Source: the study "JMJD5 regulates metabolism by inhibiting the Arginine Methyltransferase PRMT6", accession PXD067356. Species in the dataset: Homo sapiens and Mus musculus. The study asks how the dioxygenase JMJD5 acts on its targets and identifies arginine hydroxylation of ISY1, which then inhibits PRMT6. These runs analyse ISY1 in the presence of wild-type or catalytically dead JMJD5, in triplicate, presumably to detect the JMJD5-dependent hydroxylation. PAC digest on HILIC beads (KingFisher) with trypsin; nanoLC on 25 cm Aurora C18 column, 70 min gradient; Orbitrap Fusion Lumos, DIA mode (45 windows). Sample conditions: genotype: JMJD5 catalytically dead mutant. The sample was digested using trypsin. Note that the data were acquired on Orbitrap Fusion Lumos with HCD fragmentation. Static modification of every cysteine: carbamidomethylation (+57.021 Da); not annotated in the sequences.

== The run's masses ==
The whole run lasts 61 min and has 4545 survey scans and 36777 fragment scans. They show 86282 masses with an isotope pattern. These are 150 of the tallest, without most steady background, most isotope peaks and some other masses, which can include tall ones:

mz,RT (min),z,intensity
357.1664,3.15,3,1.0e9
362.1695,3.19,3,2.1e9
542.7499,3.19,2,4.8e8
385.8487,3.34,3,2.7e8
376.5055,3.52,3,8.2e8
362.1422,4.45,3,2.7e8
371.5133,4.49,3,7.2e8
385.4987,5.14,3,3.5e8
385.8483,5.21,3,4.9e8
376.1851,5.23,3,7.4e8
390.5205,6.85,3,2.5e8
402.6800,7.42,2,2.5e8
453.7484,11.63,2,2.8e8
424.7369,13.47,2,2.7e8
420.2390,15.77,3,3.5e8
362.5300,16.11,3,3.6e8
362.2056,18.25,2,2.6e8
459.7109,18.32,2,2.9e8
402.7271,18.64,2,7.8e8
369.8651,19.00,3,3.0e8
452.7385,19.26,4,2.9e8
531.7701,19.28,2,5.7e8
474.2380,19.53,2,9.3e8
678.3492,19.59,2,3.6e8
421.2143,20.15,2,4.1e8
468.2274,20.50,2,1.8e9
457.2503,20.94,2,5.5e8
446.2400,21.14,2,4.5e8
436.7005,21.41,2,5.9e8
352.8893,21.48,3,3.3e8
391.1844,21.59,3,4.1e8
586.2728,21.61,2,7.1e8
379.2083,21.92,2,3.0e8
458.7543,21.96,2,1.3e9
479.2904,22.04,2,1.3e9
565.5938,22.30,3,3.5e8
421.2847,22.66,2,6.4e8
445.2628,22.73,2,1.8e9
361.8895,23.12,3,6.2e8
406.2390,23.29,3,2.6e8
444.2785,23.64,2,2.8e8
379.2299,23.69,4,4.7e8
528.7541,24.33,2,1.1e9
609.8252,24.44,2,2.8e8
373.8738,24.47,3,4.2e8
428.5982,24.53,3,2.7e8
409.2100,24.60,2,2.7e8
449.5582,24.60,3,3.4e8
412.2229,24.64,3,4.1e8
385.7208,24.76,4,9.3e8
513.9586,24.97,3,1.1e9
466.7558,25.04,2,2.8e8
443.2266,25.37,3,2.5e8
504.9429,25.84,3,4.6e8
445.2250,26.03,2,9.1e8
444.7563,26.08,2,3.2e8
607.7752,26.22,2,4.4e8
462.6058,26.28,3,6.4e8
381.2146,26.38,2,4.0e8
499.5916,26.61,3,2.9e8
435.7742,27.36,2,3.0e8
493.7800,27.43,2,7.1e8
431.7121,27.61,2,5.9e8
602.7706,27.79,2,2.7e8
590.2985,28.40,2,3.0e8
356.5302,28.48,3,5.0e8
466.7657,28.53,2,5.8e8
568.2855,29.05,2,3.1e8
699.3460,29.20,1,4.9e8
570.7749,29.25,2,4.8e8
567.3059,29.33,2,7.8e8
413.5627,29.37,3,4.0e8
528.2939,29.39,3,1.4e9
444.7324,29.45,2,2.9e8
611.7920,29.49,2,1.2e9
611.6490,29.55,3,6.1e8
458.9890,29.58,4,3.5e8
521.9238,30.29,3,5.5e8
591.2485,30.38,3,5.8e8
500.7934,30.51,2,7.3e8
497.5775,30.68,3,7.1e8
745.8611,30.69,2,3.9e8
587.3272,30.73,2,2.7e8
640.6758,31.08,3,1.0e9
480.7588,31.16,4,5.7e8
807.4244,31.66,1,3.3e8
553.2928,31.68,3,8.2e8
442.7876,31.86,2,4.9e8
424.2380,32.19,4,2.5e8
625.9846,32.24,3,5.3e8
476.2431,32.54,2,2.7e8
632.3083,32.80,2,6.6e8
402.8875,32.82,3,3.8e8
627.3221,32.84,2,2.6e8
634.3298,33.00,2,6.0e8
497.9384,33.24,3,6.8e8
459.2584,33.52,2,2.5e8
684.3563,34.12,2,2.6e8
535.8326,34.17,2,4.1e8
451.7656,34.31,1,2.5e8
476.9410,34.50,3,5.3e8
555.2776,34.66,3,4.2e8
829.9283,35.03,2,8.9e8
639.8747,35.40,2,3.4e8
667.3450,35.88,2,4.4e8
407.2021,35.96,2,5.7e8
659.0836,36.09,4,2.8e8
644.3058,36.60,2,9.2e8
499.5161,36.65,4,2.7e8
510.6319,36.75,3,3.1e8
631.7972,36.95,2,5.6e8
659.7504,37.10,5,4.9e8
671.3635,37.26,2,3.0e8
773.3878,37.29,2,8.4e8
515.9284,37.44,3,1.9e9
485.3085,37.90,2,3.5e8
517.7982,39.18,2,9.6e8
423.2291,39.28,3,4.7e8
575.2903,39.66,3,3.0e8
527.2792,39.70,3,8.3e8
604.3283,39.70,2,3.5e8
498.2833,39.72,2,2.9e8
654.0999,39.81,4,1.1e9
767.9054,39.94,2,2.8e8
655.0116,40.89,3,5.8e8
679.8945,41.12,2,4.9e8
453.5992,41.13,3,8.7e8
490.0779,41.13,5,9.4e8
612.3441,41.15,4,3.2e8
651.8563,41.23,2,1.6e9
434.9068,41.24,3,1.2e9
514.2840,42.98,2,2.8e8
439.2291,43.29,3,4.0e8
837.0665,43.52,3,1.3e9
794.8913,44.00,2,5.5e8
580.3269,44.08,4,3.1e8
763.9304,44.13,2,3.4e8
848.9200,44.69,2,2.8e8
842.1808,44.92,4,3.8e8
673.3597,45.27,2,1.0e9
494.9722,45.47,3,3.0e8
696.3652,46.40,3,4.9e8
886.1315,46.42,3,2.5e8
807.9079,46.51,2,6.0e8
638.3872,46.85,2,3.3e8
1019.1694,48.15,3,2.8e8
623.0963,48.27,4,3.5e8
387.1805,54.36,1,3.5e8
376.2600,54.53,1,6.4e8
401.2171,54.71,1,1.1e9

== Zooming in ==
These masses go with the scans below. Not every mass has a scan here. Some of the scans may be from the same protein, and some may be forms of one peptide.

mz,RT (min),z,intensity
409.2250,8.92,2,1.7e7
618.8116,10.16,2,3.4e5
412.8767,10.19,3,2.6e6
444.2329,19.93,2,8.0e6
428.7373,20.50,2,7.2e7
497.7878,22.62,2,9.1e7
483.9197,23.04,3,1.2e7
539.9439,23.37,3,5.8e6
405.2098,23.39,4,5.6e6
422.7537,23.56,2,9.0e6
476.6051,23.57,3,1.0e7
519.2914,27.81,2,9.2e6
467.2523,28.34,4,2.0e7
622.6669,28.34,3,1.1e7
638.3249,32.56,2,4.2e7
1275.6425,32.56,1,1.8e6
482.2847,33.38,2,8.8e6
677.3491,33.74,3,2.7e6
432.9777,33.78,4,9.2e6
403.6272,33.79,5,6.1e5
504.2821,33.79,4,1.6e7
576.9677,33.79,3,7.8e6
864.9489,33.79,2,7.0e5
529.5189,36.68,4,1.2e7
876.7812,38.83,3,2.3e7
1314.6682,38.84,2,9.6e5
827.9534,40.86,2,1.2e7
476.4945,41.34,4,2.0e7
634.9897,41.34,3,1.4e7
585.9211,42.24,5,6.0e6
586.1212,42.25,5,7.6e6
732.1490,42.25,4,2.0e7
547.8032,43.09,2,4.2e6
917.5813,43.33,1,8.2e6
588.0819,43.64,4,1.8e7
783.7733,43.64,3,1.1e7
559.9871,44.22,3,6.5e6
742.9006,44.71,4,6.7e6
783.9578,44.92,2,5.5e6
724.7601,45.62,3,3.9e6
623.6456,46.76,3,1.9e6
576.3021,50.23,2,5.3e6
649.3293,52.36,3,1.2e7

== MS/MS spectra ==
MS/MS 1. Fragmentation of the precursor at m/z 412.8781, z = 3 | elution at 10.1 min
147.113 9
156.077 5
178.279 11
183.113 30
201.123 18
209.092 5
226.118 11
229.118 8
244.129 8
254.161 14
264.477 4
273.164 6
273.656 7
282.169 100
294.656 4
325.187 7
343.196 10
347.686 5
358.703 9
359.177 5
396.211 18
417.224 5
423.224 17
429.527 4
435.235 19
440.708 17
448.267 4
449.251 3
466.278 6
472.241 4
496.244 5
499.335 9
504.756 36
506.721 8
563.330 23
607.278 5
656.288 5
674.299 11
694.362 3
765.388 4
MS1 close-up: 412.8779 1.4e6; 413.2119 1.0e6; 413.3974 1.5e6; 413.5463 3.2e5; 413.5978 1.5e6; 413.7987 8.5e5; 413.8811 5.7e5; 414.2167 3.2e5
Interpreted peaks: 147.11 -> y1; 466.28 -> y3; 563.33 -> y4; 282.17 -> y4²⁺; 765.39 -> y6; 244.13 -> b2; 343.20 -> b3; 472.24 -> b4; 674.30 -> b6; 448.27 -> y3-H2O; 449.25 -> y3-NH3; 273.66 -> y4-NH3²⁺; 226.12 -> b2-H2O; 325.19 -> b3-H2O; 656.29 -> b6-H2O; 201.12 -> VE-CO internal; 229.12 -> VE internal; 254.16 -> PR internal; 417.22 -> PRY internal
Possible peptides: {"DKVESDPRYK": "near certain"}

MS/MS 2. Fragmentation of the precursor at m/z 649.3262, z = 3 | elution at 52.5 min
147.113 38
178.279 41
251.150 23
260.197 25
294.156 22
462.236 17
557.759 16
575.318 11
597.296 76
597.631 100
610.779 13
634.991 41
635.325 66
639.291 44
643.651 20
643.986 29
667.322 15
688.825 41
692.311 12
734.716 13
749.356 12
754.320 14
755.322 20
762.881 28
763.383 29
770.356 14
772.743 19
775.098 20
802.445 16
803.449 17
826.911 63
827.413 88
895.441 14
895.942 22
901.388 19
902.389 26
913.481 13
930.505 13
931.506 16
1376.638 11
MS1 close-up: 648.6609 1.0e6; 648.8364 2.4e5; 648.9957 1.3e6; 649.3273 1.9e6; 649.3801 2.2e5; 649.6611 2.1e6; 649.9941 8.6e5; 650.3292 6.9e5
Interpreted peaks: 147.11 -> y1; 260.20 -> y2; 762.88 -> y11²⁺; 826.91 -> y12²⁺; 895.44 -> y13²⁺; 597.30 -> y13³⁺; 294.16 -> b2; 557.76 -> b8²⁺; 639.29 -> b9²⁺; 1376.64 -> b10; 688.83 -> b10²⁺; 770.36 -> b11²⁺; 643.65 -> precursor-NH3³⁺; 597.63 -> y13³⁺+i; 643.99 -> precursor-NH3³⁺+i; 763.38 -> y11²⁺+i; 827.41 -> y12²⁺+i; 895.94 -> y13²⁺+i
Possible peptides: {"[Carbamyl]-LHQMEREFYVYFLK": "likely"}

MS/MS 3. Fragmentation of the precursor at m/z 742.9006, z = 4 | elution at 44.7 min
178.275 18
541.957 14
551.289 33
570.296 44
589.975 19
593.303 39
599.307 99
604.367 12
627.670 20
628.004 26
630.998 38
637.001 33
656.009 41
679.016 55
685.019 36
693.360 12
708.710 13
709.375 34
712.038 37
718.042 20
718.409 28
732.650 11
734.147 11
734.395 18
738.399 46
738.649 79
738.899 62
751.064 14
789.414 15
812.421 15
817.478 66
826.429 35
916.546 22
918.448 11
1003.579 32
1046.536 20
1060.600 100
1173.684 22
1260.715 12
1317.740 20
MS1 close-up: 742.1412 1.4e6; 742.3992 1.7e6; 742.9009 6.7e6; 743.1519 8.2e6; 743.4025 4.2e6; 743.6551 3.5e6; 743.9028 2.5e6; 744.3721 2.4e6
Interpreted peaks: no ion series assigned
Possible peptides: unassigned

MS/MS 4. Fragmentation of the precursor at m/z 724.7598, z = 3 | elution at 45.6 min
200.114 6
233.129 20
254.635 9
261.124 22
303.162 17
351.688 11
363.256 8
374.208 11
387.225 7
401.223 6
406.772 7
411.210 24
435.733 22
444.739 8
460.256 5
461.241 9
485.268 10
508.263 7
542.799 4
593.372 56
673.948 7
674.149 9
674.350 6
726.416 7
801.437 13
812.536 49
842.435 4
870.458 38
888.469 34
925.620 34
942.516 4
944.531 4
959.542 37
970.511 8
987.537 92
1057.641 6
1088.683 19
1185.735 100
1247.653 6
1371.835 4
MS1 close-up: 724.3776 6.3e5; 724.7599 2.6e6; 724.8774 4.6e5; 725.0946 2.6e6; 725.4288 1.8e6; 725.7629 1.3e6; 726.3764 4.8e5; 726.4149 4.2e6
Interpreted peaks: 363.26 -> y6²⁺; 812.54 -> y7; 406.77 -> y7²⁺; 925.62 -> y8; 1088.68 -> y9; 1185.74 -> y10; 593.37 -> y10²⁺; 1371.84 -> y12; 200.11 -> b1; 411.21 -> b3; 508.26 -> b4; 254.64 -> b4²⁺; 303.16 -> b5²⁺; 351.69 -> b6²⁺; 801.44 -> b7; 401.22 -> b7²⁺; 888.47 -> b8; 444.74 -> b8²⁺; 987.54 -> b9; 542.80 -> b10²⁺; 1247.65 -> b11; 870.46 -> b8-H2O; 435.73 -> b8-H2O²⁺; 970.51 -> b9-NH3; 485.27 -> b9-H2O²⁺; 959.54 -> a9; 233.13 -> PY-CO internal; 261.12 -> PY internal; 374.21 -> PYL internal; 461.24 -> PYLS internal
Possible peptides: {"[Carbamyl]-RPNPPPVSVPYLSPLVLRK": "very likely"}

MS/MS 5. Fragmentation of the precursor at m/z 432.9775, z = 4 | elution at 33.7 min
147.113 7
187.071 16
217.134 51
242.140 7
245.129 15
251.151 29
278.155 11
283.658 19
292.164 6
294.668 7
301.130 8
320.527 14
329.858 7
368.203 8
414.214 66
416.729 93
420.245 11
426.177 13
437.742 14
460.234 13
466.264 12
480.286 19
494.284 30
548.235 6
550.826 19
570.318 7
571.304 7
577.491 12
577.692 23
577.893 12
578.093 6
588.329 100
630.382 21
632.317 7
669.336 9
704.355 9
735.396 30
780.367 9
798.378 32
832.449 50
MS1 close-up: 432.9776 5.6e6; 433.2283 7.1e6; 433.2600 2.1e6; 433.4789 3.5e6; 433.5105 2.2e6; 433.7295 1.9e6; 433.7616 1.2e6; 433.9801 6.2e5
Interpreted peaks: 147.11 -> y1; 278.16 -> y2; 588.33 -> y5; 294.67 -> y5²⁺; 735.40 -> y6; 368.20 -> y6²⁺; 832.45 -> y7; 416.73 -> y7²⁺; 466.26 -> y8²⁺; 251.15 -> b2; 414.21 -> b3; 669.34 -> b6; 798.38 -> b7; 571.30 -> y5-NH3; 780.37 -> b7-H2O; 187.07 -> GE internal; 217.13 -> PF-CO internal; 245.13 -> PF internal; 301.13 -> HY internal
Possible peptides: {"LHYPTGEVPFPRGMK": "near certain"}

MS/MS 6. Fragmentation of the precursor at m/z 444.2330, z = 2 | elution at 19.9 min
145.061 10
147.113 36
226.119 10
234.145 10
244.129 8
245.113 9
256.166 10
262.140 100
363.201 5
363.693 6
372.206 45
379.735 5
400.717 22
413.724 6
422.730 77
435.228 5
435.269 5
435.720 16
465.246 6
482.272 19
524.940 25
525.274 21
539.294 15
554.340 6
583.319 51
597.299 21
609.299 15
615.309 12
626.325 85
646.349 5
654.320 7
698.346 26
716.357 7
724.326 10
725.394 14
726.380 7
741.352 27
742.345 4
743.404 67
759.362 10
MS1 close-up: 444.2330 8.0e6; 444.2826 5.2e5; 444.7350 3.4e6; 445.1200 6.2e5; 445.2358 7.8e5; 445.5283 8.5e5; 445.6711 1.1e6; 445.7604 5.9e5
Interpreted peaks: 147.11 -> y1; 262.14 -> y2; 646.35 -> y5; 743.40 -> y6; 372.21 -> y6²⁺; 145.06 -> b1; 626.33 -> b5; 741.35 -> b6; 244.13 -> y2-H2O; 245.11 -> y2-NH3; 725.39 -> y6-H2O; 726.38 -> y6-NH3; 363.20 -> y6-H2O²⁺; 363.69 -> y6-NH3²⁺; 609.30 -> b5-NH3; 724.33 -> b6-NH3; 435.23 -> precursor-H2O²⁺; 435.72 -> precursor-NH3²⁺; 482.27 -> PRLD internal; 597.30 -> PRLDD internal
Possible peptides: {"[Carbamyl]-TPRLDDK": "very likely"}

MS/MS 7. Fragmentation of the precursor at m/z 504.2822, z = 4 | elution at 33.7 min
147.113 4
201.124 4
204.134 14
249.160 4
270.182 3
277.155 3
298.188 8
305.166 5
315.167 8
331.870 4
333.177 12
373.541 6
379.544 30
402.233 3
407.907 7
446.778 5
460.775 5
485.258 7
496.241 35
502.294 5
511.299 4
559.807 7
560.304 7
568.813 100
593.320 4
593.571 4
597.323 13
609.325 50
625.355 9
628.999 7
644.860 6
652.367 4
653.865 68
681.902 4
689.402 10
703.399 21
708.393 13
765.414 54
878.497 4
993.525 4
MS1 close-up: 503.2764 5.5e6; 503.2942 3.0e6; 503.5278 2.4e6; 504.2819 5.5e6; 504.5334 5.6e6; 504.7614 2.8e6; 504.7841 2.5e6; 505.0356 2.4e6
Interpreted peaks: 147.11 -> y1; 204.13 -> y2; 333.18 -> y3; 496.24 -> y4; 609.33 -> y5; 305.17 -> y5²⁺; 708.39 -> y6; 765.41 -> y7; 878.50 -> y8; 993.53 -> y9; 485.26 -> b4; 460.78 -> b8²⁺; 511.30 -> b9²⁺; 568.81 -> b10²⁺; 379.54 -> b10³⁺; 625.36 -> b11²⁺; 653.87 -> b12²⁺; 703.40 -> b13²⁺; 315.17 -> y3-H2O; 502.29 -> b9-H2O²⁺; 559.81 -> b10-H2O²⁺; 560.30 -> b10-NH3²⁺; 644.86 -> b12-H2O²⁺; 249.16 -> LY-CO internal; 270.18 -> IGV internal; 277.16 -> LY internal; 597.32 -> PLTDIG internal
Possible peptides: {"RGRDKPPLTDIGVLYEGK": "near certain"}

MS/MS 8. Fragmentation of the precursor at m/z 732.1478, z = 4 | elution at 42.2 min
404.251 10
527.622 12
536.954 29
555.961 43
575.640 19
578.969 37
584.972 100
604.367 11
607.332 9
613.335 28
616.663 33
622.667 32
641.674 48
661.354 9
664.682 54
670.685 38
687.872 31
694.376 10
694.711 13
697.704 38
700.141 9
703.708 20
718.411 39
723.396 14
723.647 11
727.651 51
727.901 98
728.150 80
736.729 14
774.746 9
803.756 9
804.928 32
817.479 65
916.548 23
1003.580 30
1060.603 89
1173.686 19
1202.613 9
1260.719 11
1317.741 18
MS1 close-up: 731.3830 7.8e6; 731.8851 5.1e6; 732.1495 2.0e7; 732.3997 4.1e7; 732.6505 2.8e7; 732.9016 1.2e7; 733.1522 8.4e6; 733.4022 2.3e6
Interpreted peaks: 404.25 -> y4; 604.37 -> y6; 718.41 -> y7; 817.48 -> y8; 916.55 -> y9; 1003.58 -> y10; 1060.60 -> y11; 1173.69 -> y12; 1260.72 -> y13; 1317.74 -> y14; 727.90 -> y15²⁺; 687.87 -> b13²⁺; 804.93 -> b15²⁺; 536.95 -> b15³⁺; 555.96 -> b16³⁺; 584.97 -> b17³⁺; 622.67 -> b18³⁺; 641.67 -> b19³⁺; 670.69 -> b20³⁺; 703.71 -> b21³⁺; 736.73 -> b22³⁺; 774.75 -> b23³⁺; 803.76 -> b24³⁺; 727.65 -> precursor-H2O⁴⁺
Possible peptides: {"ERSTSLSALVRSSPHGSLGSVVNSLSGLK": "very likely"}

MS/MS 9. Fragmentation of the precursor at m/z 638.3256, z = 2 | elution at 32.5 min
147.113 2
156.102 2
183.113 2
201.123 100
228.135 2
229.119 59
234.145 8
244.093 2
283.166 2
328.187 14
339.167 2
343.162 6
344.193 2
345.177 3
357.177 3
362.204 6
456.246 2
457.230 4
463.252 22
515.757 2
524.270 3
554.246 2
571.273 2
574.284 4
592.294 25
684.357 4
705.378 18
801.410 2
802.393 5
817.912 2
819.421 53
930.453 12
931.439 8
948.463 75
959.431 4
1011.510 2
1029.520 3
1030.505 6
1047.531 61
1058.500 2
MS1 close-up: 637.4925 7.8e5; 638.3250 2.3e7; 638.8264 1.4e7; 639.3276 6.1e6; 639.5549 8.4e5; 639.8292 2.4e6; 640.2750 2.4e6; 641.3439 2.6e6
Interpreted peaks: 147.11 -> y1; 234.15 -> y2; 362.20 -> y3; 463.25 -> y4; 592.29 -> y5; 705.38 -> y6; 819.42 -> y7; 948.46 -> y8; 1047.53 -> y9; 524.27 -> y9²⁺; 229.12 -> b2; 328.19 -> b3; 457.23 -> b4; 571.27 -> b5; 684.36 -> b6; 344.19 -> y3-H2O; 345.18 -> y3-NH3; 574.28 -> y5-H2O; 801.41 -> y7-H2O; 802.39 -> y7-NH3; 930.45 -> y8-H2O; 931.44 -> y8-NH3; 1029.52 -> y9-H2O; 1030.51 -> y9-NH3; 515.76 -> y9-NH3²⁺; 554.25 -> b5-NH3; 201.12 -> a2; 228.14 -> NL internal; 244.09 -> EN internal; 339.17 -> ENL-H2O internal; 343.16 -> VEN internal; 357.18 -> ENL internal; 456.25 -> IVEN internal
Possible peptides: {"DIVENLETQSK": "near certain"}

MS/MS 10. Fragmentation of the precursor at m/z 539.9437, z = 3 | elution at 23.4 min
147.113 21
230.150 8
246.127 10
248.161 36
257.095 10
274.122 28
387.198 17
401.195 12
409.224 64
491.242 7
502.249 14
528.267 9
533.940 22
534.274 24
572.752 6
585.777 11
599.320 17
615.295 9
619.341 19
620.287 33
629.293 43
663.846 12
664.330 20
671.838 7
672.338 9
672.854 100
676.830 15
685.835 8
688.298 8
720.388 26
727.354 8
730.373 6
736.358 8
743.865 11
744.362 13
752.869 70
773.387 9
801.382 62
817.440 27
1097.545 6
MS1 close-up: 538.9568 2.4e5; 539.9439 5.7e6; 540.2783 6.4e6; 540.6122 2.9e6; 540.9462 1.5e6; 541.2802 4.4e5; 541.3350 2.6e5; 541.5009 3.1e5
Interpreted peaks: 147.11 -> y1; 248.16 -> y2; 619.34 -> y6; 720.39 -> y7; 817.44 -> y8; 409.22 -> y8²⁺; 599.32 -> y11²⁺; 672.85 -> y12²⁺; 752.87 -> y13²⁺; 502.25 -> y13³⁺; 274.12 -> b2; 664.33 -> b5; 801.38 -> b6; 401.20 -> b6²⁺; 585.78 -> b10²⁺; 629.29 -> b11²⁺; 685.84 -> b12²⁺; 736.36 -> b13²⁺; 230.15 -> y2-H2O; 663.85 -> y12-H2O²⁺; 743.87 -> y13-H2O²⁺; 744.36 -> y13-NH3²⁺; 491.24 -> b8-H2O²⁺; 620.29 -> b11-H2O²⁺; 676.83 -> b12-H2O²⁺; 727.35 -> b13-H2O²⁺; 246.13 -> a2; 773.39 -> a6; 533.94 -> precursor-H2O³⁺; 534.27 -> precursor-NH3³⁺; 528.27 -> FSRH internal
Possible peptides: {"LCFSRHPTGNSITK": "near certain"}

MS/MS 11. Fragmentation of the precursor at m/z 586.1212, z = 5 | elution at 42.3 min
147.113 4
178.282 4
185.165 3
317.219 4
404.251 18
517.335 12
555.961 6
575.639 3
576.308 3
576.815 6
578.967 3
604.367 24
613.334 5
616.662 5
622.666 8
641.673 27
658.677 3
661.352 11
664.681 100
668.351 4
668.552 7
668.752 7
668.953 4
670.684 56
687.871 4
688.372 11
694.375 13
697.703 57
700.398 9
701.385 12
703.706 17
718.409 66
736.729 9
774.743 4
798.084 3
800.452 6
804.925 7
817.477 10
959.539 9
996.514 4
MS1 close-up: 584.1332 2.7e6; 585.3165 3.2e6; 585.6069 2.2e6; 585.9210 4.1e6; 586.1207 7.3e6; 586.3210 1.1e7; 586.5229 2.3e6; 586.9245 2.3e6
Interpreted peaks: 147.11 -> y1; 317.22 -> y3; 404.25 -> y4; 517.34 -> y5; 604.37 -> y6; 718.41 -> y7; 817.48 -> y8; 687.87 -> b13²⁺; 804.93 -> b15²⁺; 555.96 -> b16³⁺; 622.67 -> b18³⁺; 641.67 -> b19³⁺; 670.68 -> b20³⁺; 703.71 -> b21³⁺; 736.73 -> b22³⁺; 774.74 -> b23³⁺; 700.40 -> y7-H2O; 701.39 -> y7-NH3; 800.45 -> y8-NH3; 996.51 -> b20-H2O²⁺; 688.37 -> b13²⁺+i
Possible peptides: {"ERSTSLSALVRSSPHGSLGSVVNSLSGLK selected as M+1": "very likely"}

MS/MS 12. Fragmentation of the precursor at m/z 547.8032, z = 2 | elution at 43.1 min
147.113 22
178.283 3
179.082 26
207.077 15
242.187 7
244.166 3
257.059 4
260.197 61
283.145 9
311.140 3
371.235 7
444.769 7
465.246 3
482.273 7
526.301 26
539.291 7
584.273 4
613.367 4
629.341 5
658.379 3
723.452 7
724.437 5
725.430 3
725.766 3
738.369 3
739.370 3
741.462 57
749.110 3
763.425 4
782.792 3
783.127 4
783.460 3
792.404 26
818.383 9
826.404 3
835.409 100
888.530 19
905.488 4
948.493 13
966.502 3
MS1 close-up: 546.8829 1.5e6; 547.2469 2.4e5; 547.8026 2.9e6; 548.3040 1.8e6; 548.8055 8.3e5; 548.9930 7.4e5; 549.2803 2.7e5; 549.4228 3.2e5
Interpreted peaks: 147.11 -> y1; 260.20 -> y2; 741.46 -> y6; 371.24 -> y6²⁺; 888.53 -> y7; 444.77 -> y7²⁺; 207.08 -> b1; 835.41 -> b6; 948.49 -> b7; 242.19 -> y2-H2O; 723.45 -> y6-H2O; 724.44 -> y6-NH3; 818.38 -> b6-NH3; 179.08 -> a1; 539.29 -> precursor-NH3²⁺; 482.27 -> PRLD internal
Possible peptides: {"[Carbamyl]-YFPRLDLK": "very likely"}

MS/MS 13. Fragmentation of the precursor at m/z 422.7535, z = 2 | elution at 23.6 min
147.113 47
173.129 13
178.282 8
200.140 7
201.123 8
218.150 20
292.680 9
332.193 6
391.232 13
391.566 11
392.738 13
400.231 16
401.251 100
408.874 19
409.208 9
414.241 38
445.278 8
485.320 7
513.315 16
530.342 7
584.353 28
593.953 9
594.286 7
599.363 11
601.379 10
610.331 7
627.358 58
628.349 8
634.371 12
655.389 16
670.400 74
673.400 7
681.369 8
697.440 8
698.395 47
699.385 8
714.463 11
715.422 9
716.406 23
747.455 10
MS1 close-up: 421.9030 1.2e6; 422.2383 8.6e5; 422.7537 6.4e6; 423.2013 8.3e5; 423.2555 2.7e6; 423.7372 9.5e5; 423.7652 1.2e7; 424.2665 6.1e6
Interpreted peaks: 147.11 -> y1; 218.15 -> y2; 332.19 -> y3; 445.28 -> y4; 601.38 -> y5; 714.46 -> y6; 400.23 -> b3; 513.32 -> b4; 627.36 -> b5; 698.40 -> b6; 200.14 -> y2-H2O; 201.12 -> y2-NH3; 584.35 -> y5-NH3; 292.68 -> y5-NH3²⁺; 697.44 -> y6-NH3; 610.33 -> b5-NH3; 681.37 -> b6-NH3; 485.32 -> a4; 599.36 -> a5; 670.40 -> a6; 414.24 -> precursor-NH3²⁺
Possible peptides: {"[Carbamyl]-SLRLNAK": "very likely"}

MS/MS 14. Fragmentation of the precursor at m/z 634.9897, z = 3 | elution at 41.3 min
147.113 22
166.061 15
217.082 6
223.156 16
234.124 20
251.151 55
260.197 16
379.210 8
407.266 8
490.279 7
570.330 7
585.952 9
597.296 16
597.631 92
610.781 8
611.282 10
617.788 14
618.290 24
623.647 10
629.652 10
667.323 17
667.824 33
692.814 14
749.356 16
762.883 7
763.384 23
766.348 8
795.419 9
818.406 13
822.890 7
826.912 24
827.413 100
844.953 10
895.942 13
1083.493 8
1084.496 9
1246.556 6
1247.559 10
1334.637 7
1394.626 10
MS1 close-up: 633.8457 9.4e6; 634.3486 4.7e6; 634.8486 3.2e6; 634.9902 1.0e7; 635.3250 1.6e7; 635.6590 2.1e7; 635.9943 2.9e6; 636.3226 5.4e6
Interpreted peaks: 147.11 -> y1; 260.20 -> y2; 407.27 -> y3; 570.33 -> y4; 762.88 -> y11²⁺; 826.91 -> y12²⁺; 597.30 -> y13³⁺; 251.15 -> b2; 379.21 -> b3; 617.79 -> b9²⁺; 667.32 -> b10²⁺; 818.41 -> y12-NH3²⁺; 223.16 -> a2
Possible peptides: {"LHQMEREFYVYFLK": "near certain"}

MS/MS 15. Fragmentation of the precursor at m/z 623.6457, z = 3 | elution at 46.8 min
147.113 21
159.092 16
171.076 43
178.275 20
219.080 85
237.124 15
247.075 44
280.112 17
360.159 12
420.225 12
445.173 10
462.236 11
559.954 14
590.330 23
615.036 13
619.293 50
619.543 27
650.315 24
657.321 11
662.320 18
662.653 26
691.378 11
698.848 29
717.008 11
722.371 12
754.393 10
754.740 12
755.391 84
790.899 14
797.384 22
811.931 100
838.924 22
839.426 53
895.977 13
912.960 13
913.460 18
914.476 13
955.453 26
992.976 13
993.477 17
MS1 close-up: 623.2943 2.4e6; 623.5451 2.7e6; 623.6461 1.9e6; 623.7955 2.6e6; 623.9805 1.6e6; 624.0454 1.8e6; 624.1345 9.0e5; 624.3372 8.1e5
Interpreted peaks: 147.11 -> y1; 462.24 -> y3; 650.32 -> y5; 797.38 -> y6; 955.45 -> y8; 698.85 -> y12²⁺; 755.39 -> y13²⁺; 811.93 -> y14²⁺; 247.08 -> b2; 360.16 -> b3; 914.48 -> b8; 219.08 -> a2; 159.09 -> Imm-W
Possible peptides: {"DMLLERGVSAFSTWEK": "near certain"}

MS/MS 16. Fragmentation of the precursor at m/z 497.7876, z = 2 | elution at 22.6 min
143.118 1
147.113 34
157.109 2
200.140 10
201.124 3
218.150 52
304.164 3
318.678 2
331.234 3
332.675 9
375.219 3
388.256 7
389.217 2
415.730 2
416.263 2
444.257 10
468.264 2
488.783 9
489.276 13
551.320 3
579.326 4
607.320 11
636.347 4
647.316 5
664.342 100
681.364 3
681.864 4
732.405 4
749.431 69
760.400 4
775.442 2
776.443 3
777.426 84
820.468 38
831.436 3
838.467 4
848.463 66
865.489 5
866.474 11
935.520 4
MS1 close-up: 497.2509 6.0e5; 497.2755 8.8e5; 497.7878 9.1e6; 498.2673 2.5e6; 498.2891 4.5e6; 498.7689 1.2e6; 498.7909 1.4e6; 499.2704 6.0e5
Interpreted peaks: 147.11 -> y1; 218.15 -> y2; 331.23 -> y3; 388.26 -> y4; 551.32 -> y5; 838.47 -> y8; 444.26 -> b4; 607.32 -> b5; 304.16 -> b5²⁺; 664.34 -> b6; 332.68 -> b6²⁺; 777.43 -> b7; 389.22 -> b7²⁺; 848.46 -> b8; 200.14 -> y2-H2O; 201.12 -> y2-NH3; 647.32 -> b6-NH3; 760.40 -> b7-NH3; 831.44 -> b8-NH3; 415.73 -> b8-H2O²⁺; 416.26 -> a4; 579.33 -> a5; 636.35 -> a6; 749.43 -> a7; 820.47 -> a8; 488.78 -> precursor-H2O²⁺; 489.28 -> precursor-NH3²⁺
Possible peptides: {"RSSLYGIAK": "near certain"}

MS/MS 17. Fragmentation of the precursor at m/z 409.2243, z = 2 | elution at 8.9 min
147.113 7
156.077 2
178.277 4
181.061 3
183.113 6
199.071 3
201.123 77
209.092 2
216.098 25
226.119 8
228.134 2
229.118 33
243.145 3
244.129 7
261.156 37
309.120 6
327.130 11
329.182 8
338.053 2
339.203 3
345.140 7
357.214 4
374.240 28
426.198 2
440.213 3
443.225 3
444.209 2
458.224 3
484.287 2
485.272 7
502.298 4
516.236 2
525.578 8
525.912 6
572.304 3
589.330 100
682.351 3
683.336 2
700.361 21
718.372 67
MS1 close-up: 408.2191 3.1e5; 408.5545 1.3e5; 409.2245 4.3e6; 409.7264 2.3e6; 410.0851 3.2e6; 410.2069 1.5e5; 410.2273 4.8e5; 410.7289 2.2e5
Interpreted peaks: 147.11 -> y1; 261.16 -> y2; 374.24 -> y3; 502.30 -> y4; 589.33 -> y5; 718.37 -> y6; 229.12 -> b2; 444.21 -> b4; 243.15 -> y2-H2O; 244.13 -> y2-NH3; 357.21 -> y3-NH3; 484.29 -> y4-H2O; 485.27 -> y4-NH3; 572.30 -> y5-NH3; 700.36 -> y6-H2O; 426.20 -> b4-H2O; 201.12 -> a2; 216.10 -> SQ internal; 228.13 -> LN internal; 327.13 -> ESQ-H2O internal; 329.18 -> SQL internal; 345.14 -> ESQ internal; 443.23 -> SQLN internal; 458.22 -> ESQL internal
Possible peptides: {"VESQLNK": "near certain"}

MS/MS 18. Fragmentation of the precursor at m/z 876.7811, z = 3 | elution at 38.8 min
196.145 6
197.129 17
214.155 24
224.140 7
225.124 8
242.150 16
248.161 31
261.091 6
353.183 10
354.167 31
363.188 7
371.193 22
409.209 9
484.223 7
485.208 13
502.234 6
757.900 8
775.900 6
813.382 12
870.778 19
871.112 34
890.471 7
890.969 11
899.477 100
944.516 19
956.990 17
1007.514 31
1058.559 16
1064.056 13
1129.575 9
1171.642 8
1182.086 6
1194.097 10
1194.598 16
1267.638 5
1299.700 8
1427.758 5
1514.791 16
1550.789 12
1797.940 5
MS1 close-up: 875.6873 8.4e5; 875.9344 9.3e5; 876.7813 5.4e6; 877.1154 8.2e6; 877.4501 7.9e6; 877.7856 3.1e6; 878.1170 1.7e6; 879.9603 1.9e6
Interpreted peaks: 248.16 -> y2; 363.19 -> y3; 944.52 -> y8; 1058.56 -> y9; 1171.64 -> y10; 1299.70 -> y11; 1427.76 -> y12; 1514.79 -> y13; 757.90 -> y13²⁺; 1797.94 -> y16; 899.48 -> y16²⁺; 956.99 -> y17²⁺; 1007.51 -> y18²⁺; 1064.06 -> y19²⁺; 1129.58 -> y20²⁺; 1194.10 -> y21²⁺; 242.15 -> b2; 371.19 -> b3; 502.23 -> b4; 890.47 -> y16-H2O²⁺; 890.97 -> y16-NH3²⁺; 224.14 -> b2-H2O; 225.12 -> b2-NH3; 353.18 -> b3-H2O; 354.17 -> b3-NH3; 484.22 -> b4-H2O; 485.21 -> b4-NH3; 813.38 -> b7-H2O; 1182.09 -> b21-H2O²⁺; 214.16 -> a2; 870.78 -> precursor-H2O³⁺; 871.11 -> precursor-NH3³⁺; 261.09 -> EM internal; 1194.60 -> y21²⁺+i
Possible peptides: {"QLEMLTDPSVSQQINPRNTIDTK": "near certain"}

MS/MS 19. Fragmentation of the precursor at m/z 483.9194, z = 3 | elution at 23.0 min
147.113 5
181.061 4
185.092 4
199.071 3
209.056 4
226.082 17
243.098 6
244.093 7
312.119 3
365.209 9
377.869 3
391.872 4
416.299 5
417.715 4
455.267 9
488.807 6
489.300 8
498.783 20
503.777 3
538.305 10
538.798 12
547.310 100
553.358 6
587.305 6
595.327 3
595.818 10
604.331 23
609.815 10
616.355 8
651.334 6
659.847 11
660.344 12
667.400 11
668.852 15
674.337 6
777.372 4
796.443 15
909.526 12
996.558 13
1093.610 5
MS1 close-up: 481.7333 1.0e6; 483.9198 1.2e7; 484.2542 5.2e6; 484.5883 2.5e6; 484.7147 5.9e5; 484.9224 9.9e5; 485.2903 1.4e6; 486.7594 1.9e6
Interpreted peaks: 147.11 -> y1; 416.30 -> y3; 553.36 -> y4; 667.40 -> y5; 796.44 -> y6; 909.53 -> y7; 455.27 -> y7²⁺; 996.56 -> y8; 498.78 -> y8²⁺; 1093.61 -> y9; 547.31 -> y9²⁺; 365.21 -> y9³⁺; 604.33 -> y10²⁺; 668.85 -> y11²⁺; 243.10 -> b2; 538.31 -> y9-H2O²⁺; 538.80 -> y9-NH3²⁺; 595.33 -> y10-H2O²⁺; 595.82 -> y10-NH3²⁺; 659.85 -> y11-H2O²⁺; 660.34 -> y11-NH3²⁺; 185.09 -> PS internal; 226.08 -> EN-H2O internal; 244.09 -> EN internal
Possible peptides: {"[Acetyl]-AENPSLENHRIK": "near certain"}

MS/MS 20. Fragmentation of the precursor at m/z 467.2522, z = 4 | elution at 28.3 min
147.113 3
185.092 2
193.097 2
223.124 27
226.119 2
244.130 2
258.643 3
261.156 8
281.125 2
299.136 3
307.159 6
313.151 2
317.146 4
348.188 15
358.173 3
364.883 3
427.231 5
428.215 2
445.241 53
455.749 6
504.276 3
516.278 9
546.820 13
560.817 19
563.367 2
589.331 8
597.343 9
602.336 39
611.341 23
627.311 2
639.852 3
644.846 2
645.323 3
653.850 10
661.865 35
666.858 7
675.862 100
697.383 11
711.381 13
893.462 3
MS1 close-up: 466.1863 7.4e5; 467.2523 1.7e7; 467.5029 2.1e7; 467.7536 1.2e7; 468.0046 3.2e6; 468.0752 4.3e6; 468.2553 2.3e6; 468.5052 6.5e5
Interpreted peaks: 147.11 -> y1; 261.16 -> y2; 348.19 -> y3; 445.24 -> y4; 223.12 -> y4²⁺; 516.28 -> y5; 258.64 -> y5²⁺; 645.32 -> y6; 455.75 -> b7²⁺; 504.28 -> b8²⁺; 560.82 -> b9²⁺; 611.34 -> b10²⁺; 675.86 -> b11²⁺; 711.38 -> b12²⁺; 244.13 -> y2-NH3; 427.23 -> y4-H2O; 428.22 -> y4-NH3; 627.31 -> y6-H2O; 893.46 -> b7-NH3; 602.34 -> b10-H2O²⁺; 666.86 -> b11-H2O²⁺; 193.10 -> a2; 185.09 -> PS internal; 281.13 -> PSN-H2O internal; 299.14 -> PSN internal
Possible peptides: {"GYRTYLRPITEAPSNK": "near certain"}

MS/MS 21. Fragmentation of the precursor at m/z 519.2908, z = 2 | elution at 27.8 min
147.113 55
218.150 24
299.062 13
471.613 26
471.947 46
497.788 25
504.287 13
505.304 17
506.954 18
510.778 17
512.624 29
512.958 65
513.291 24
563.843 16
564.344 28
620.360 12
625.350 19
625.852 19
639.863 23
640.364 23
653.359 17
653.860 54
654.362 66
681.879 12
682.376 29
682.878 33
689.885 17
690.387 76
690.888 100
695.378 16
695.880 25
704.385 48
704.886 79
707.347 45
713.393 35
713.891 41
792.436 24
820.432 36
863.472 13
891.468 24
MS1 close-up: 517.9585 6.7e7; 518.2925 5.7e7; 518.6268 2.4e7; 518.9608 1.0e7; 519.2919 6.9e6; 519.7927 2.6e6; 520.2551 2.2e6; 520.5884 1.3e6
Interpreted peaks: no ion series assigned
Possible peptides: no reliable match

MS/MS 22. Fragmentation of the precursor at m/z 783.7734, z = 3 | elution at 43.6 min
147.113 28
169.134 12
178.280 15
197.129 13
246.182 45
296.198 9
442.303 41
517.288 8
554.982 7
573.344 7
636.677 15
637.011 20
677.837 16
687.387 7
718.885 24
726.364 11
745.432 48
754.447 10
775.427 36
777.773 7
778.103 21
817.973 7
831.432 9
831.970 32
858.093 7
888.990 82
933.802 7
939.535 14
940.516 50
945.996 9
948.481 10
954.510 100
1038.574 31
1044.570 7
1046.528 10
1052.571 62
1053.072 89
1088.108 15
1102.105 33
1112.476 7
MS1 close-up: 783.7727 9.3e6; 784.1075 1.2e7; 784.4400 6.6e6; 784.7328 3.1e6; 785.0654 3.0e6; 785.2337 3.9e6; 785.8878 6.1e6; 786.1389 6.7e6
Interpreted peaks: 147.11 -> y1; 246.18 -> y2; 442.30 -> y4; 573.34 -> y5; 687.39 -> y6; 939.54 -> y17²⁺; 745.43 -> y20³⁺; 718.89 -> b13²⁺; 775.43 -> b14²⁺; 831.97 -> b15²⁺; 888.99 -> b16²⁺; 954.51 -> b17²⁺; 1052.57 -> b19²⁺; 1102.11 -> b20²⁺; 946.00 -> b17-NH3²⁺; 777.77 -> precursor-H2O³⁺; 778.10 -> precursor-NH3³⁺; 169.13 -> PV-CO internal; 197.13 -> PV internal; 296.20 -> PVV internal; 1053.07 -> b19²⁺+i
Possible peptides: {"DRSLPAVVRENAQLLNMPVVK": "very likely"}

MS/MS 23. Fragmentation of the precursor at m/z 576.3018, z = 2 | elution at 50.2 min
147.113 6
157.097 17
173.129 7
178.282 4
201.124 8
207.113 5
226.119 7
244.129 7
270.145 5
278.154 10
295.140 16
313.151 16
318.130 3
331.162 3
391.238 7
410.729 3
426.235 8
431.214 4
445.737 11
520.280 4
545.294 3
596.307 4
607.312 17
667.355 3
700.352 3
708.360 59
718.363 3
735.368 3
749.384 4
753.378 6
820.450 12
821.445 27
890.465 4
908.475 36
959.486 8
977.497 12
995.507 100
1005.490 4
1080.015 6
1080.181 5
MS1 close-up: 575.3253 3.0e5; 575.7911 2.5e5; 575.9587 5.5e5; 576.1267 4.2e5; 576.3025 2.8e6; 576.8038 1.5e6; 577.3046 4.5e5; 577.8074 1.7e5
Interpreted peaks: 147.11 -> y1; 278.15 -> y2; 391.24 -> y3; 520.28 -> y4; 607.31 -> y5; 708.36 -> y6; 821.45 -> y7; 908.48 -> y8; 995.51 -> y9; 157.10 -> b1; 244.13 -> b2; 331.16 -> b3; 545.29 -> b5; 1005.49 -> b9; 890.47 -> y8-H2O; 445.74 -> y8-H2O²⁺; 977.50 -> y9-H2O; 226.12 -> b2-H2O; 313.15 -> b3-H2O; 426.24 -> b4-H2O; 173.13 -> SL-CO internal; 201.12 -> SL internal; 318.13 -> TSE internal; 431.21 -> LTSE internal
Possible peptides: {"[Carbamyl]-ISSLTSEIMK": "likely"}

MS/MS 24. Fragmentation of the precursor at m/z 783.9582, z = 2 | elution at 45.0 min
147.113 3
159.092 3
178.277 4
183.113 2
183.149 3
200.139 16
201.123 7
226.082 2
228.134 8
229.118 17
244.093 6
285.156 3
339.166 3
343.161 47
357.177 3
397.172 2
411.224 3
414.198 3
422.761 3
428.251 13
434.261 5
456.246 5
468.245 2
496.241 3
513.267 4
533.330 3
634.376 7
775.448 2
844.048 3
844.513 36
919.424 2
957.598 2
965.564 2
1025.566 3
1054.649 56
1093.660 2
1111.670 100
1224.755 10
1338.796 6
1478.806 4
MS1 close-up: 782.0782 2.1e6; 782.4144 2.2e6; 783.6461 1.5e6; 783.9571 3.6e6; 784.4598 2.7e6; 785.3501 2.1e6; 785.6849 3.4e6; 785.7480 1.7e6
Interpreted peaks: 147.11 -> y1; 434.26 -> y4; 533.33 -> y5; 634.38 -> y6; 844.51 -> y8; 422.76 -> y8²⁺; 957.60 -> y9; 1054.65 -> y10; 1111.67 -> y11; 1224.76 -> y12; 1338.80 -> y13; 229.12 -> b2; 343.16 -> b3; 456.25 -> b4; 513.27 -> b5; 1093.66 -> y11-H2O; 496.24 -> b5-NH3; 201.12 -> a2; 428.25 -> a4; 775.45 -> precursor-NH3²⁺; 200.14 -> NI-CO internal; 226.08 -> EN-H2O internal; 228.13 -> NI internal; 244.09 -> EN internal; 285.16 -> NIG internal; 339.17 -> ENI-H2O internal; 357.18 -> ENI internal; 414.20 -> ENIG internal
Possible peptides: {"VENIGPLPITVSSLK": "near certain"}

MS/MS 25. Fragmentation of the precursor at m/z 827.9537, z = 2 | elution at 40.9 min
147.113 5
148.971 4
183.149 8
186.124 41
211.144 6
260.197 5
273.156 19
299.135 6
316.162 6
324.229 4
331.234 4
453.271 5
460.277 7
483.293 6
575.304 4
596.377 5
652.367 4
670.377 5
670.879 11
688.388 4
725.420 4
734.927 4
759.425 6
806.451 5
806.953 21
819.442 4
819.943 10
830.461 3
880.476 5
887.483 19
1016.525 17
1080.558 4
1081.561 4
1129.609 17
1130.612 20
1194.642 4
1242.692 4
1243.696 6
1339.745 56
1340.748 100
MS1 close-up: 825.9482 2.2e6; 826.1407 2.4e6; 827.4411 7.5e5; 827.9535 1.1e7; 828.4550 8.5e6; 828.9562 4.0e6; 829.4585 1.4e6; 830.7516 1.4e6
Interpreted peaks: 147.11 -> y1; 260.20 -> y2; 331.23 -> y3; 460.28 -> y4; 575.30 -> y5; 688.39 -> y6; 759.43 -> y7; 830.46 -> y8; 887.48 -> y9; 1016.53 -> y10; 1129.61 -> y11; 1242.69 -> y12; 1339.75 -> y13; 670.38 -> y13²⁺; 316.16 -> b3; 725.42 -> y14-H2O²⁺; 299.14 -> b3-NH3; 819.44 -> precursor-NH3²⁺; 324.23 -> PIL internal; 453.27 -> PILE internal; 1130.61 -> y11+i
Possible peptides: {"[Carbamyl]-SGKPILEGAALDEALK": "very likely"}

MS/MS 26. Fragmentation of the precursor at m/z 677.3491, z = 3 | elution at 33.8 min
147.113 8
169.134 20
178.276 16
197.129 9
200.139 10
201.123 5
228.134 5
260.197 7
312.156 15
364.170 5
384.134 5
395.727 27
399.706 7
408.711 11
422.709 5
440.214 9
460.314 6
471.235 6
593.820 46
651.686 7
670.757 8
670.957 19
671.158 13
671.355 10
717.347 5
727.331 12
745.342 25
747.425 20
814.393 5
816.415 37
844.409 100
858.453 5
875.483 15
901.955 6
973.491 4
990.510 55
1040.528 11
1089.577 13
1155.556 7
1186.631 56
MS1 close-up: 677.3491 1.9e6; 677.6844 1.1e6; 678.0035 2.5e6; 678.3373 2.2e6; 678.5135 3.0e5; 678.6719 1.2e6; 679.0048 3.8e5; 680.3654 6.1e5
Interpreted peaks: 147.11 -> y1; 260.20 -> y2; 460.31 -> y4; 747.43 -> y7; 875.48 -> y8; 990.51 -> y9; 1089.58 -> y10; 1186.63 -> y11; 593.82 -> y11²⁺; 901.96 -> y16²⁺; 228.13 -> b2; 745.34 -> b6; 844.41 -> b7; 422.71 -> b7²⁺; 471.24 -> b8²⁺; 1040.53 -> b9; 1155.56 -> b10; 858.45 -> y8-NH3; 973.49 -> y9-NH3; 727.33 -> b6-H2O; 364.17 -> b6-H2O²⁺; 200.14 -> a2; 717.35 -> a6; 816.42 -> a7; 169.13 -> VP-CO internal; 197.13 -> VP internal; 201.12 -> SL internal; 312.16 -> PVD internal; 440.21 -> PVDQ internal
Possible peptides: {"NLNRCSVPVDQASESLLK": "near certain"}

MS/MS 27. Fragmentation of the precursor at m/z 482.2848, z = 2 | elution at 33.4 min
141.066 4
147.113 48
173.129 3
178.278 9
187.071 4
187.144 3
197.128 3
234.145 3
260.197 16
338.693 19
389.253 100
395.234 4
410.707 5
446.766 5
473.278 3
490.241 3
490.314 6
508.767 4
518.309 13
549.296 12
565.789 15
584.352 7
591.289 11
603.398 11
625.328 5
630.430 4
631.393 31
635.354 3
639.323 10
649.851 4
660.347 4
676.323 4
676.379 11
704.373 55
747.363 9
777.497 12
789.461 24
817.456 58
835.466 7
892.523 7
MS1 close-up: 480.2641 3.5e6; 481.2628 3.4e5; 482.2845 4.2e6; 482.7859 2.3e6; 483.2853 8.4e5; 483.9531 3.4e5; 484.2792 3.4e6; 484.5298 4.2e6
Interpreted peaks: 147.11 -> y1; 260.20 -> y2; 630.43 -> y5; 777.50 -> y6; 389.25 -> y6²⁺; 892.52 -> y7; 446.77 -> y7²⁺; 187.07 -> b2; 490.24 -> b4; 591.29 -> b5; 704.37 -> b6; 817.46 -> b7; 676.38 -> a6; 789.46 -> a7; 473.28 -> precursor-H2O²⁺; 518.31 -> FRTL internal
Possible peptides: {"ADFRTLLK": "near certain"}

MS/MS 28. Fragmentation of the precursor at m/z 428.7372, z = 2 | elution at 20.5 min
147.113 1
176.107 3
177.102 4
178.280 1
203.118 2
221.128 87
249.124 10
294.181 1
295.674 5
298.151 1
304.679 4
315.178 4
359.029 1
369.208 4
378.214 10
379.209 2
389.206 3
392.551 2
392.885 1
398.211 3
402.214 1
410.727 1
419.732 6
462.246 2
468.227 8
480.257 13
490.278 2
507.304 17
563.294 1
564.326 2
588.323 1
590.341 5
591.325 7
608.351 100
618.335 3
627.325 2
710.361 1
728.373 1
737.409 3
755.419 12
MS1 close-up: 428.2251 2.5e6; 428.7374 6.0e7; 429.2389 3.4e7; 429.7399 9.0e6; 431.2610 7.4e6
Interpreted peaks: 147.11 -> y1; 294.18 -> y2; 507.30 -> y4; 608.35 -> y5; 304.68 -> y5²⁺; 755.42 -> y6; 378.21 -> y6²⁺; 249.12 -> b2; 563.29 -> b5; 710.36 -> b6; 490.28 -> y4-NH3; 590.34 -> y5-H2O; 591.33 -> y5-NH3; 295.67 -> y5-H2O²⁺; 737.41 -> y6-H2O; 369.21 -> y6-H2O²⁺; 221.13 -> a2; 419.73 -> precursor-H2O²⁺; 315.18 -> TGR internal; 462.25 -> FTGR internal
Possible peptides: {"TFTGRFK": "near certain"}

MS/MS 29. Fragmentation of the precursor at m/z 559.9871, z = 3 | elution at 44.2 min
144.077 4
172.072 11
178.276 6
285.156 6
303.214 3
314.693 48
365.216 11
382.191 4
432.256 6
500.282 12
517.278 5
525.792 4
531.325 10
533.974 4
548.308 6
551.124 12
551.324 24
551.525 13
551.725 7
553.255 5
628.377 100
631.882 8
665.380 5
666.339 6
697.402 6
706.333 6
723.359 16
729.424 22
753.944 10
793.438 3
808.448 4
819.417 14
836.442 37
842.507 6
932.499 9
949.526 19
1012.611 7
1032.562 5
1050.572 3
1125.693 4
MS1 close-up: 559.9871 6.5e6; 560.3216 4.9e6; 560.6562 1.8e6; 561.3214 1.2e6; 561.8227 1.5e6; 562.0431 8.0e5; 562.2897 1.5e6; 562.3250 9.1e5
Interpreted peaks: 303.21 -> y2; 432.26 -> y3; 531.33 -> y4; 628.38 -> y5; 314.69 -> y5²⁺; 729.42 -> y6; 365.22 -> y6²⁺; 842.51 -> y7; 1012.61 -> y9; 1125.69 -> y10; 631.88 -> y11²⁺; 697.40 -> y12²⁺; 753.94 -> y13²⁺; 172.07 -> b1; 285.16 -> b2; 553.26 -> b4; 666.34 -> b5; 723.36 -> b6; 836.44 -> b7; 949.53 -> b8; 1050.57 -> b9; 525.79 -> b9²⁺; 706.33 -> b6-NH3; 819.42 -> b7-NH3; 932.50 -> b8-NH3; 1032.56 -> b9-H2O; 517.28 -> b9-NH3²⁺; 144.08 -> a1; 808.45 -> a7; 382.19 -> LMH internal
Possible peptides: {"[Carbamyl]-QLMHLGLLTPVERK": "very likely"}

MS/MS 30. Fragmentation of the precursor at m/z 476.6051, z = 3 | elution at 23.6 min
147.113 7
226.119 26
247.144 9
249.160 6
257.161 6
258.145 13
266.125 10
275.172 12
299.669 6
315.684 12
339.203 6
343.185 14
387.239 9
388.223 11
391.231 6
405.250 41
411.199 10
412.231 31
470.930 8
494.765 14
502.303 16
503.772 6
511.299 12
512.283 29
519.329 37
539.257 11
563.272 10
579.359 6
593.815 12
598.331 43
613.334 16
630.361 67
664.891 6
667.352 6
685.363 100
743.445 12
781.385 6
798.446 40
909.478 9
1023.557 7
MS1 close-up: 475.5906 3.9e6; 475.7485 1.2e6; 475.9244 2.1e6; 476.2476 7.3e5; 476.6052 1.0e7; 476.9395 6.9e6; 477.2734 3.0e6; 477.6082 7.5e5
Interpreted peaks: 147.11 -> y1; 275.17 -> y2; 412.23 -> y3; 511.30 -> y4; 598.33 -> y5; 299.67 -> y5²⁺; 685.36 -> y6; 343.19 -> y6²⁺; 798.45 -> y7; 1023.56 -> y9; 512.28 -> y9²⁺; 593.82 -> y10²⁺; 405.25 -> b3; 502.30 -> b4; 630.36 -> b5; 315.68 -> b5²⁺; 743.45 -> b6; 257.16 -> y2-H2O; 258.15 -> y2-NH3; 667.35 -> y6-H2O; 909.48 -> y8-NH3; 503.77 -> y9-NH3²⁺; 387.24 -> b3-H2O; 388.22 -> b3-NH3; 613.33 -> b5-NH3; 470.93 -> precursor-NH3³⁺; 226.12 -> PQ internal; 266.13 -> HQ internal; 339.20 -> PQL internal; 411.20 -> SSVH internal
Possible peptides: {"KLYPQLSSVHQK": "near certain"}

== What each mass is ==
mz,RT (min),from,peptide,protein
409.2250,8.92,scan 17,VESQLNK,HAUS3
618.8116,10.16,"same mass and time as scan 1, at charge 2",DKVESDPRYK,TCERG1
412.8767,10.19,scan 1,DKVESDPRYK,TCERG1
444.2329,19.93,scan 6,[Carbamyl]-TPRLDDK,HAUS3
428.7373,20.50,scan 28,TFTGRFK,DENND4C
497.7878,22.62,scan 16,RSSLYGIAK,DENND4C
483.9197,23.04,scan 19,[Acetyl]-AENPSLENHRIK,KPNA3
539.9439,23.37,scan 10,LCFSRHPTGNSITK,DENND4C
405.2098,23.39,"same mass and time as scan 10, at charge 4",LCFSRHPTGNSITK,DENND4C
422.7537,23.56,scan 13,[Carbamyl]-SLRLNAK,HAUS3
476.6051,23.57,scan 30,KLYPQLSSVHQK,DENND4C
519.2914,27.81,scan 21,unknown,-
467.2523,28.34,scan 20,GYRTYLRPITEAPSNK,DENND4C
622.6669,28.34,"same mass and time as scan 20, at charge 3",GYRTYLRPITEAPSNK,DENND4C
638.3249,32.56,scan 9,DIVENLETQSK,HAUS3
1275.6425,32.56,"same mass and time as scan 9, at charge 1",DIVENLETQSK,HAUS3
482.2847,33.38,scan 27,ADFRTLLK,TCERG1
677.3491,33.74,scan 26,NLNRCSVPVDQASESLLK,GNL3L
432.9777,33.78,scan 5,LHYPTGEVPFPRGMK,DENND4C
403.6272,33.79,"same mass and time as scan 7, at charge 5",RGRDKPPLTDIGVLYEGK,DENND4C
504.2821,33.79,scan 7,RGRDKPPLTDIGVLYEGK,DENND4C
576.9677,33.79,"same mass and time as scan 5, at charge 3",LHYPTGEVPFPRGMK,DENND4C
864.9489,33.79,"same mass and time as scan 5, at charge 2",LHYPTGEVPFPRGMK,DENND4C
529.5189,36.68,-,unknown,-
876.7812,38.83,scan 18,QLEMLTDPSVSQQINPRNTIDTK,HAUS3
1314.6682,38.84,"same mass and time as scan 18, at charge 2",QLEMLTDPSVSQQINPRNTIDTK,HAUS3
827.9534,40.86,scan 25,[Carbamyl]-SGKPILEGAALDEALK,HAUS3
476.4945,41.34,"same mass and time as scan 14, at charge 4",LHQMEREFYVYFLK,HAUS3
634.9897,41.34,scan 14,LHQMEREFYVYFLK,HAUS3
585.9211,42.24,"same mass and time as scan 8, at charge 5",ERSTSLSALVRSSPHGSLGSVVNSLSGLK,DENND4C
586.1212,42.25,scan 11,ERSTSLSALVRSSPHGSLGSVVNSLSGLK selected as M+1,DENND4C
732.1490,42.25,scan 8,ERSTSLSALVRSSPHGSLGSVVNSLSGLK,DENND4C
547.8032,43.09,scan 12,[Carbamyl]-YFPRLDLK,DENND4C
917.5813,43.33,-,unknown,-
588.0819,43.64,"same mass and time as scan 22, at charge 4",DRSLPAVVRENAQLLNMPVVK,HAUS3
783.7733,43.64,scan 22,DRSLPAVVRENAQLLNMPVVK,HAUS3
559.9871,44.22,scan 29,[Carbamyl]-QLMHLGLLTPVERK,DENND4C
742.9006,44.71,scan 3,unknown,-
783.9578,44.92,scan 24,VENIGPLPITVSSLK,TMEM131L
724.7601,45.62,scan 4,[Carbamyl]-RPNPPPVSVPYLSPLVLRK,DENND4C
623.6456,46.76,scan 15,DMLLERGVSAFSTWEK,TCERG1 (or a close relative)
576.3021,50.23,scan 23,[Carbamyl]-ISSLTSEIMK (uncertain),"HAUS3, if the peptide is right"
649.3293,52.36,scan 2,[Carbamyl]-LHQMEREFYVYFLK (uncertain),"HAUS3, if the peptide is right"

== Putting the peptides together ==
- Scans 1, 15 and 27: 3 peptides of Transcription elongation regulator 1 (TCERG1, O14776). These scans cover residues 668-683, 819-828 and 1017-1024 of its 1098 residues. 1 of the peptides could also come from a close relative.
- Scans 4, 5, 7, 8, 10, 11, 12, 16, 20, 28, 29 and 30: 11 peptides of DENN domain-containing protein 4C (DENND4C, Q5VZ89). These scans cover residues 91-108, 288-301, 522-533, 576-591, 710-717, 727-740, 1182-1190, 1305-1311, 1321-1349, 1445-1459 and 1677-1695 of its 1909 residues.
- Scans 6, 9, 13, 14, 17, 18, 22 and 25: 8 peptides of HAUS augmin-like complex subunit 3 (HAUS3, Q68CZ6). These scans cover residues 67-82, 91-97, 134-140, 333-353, 422-444, 535-541, 565-578 and 585-595 of its 603 residues. Scans 2 and 23 may belong here too.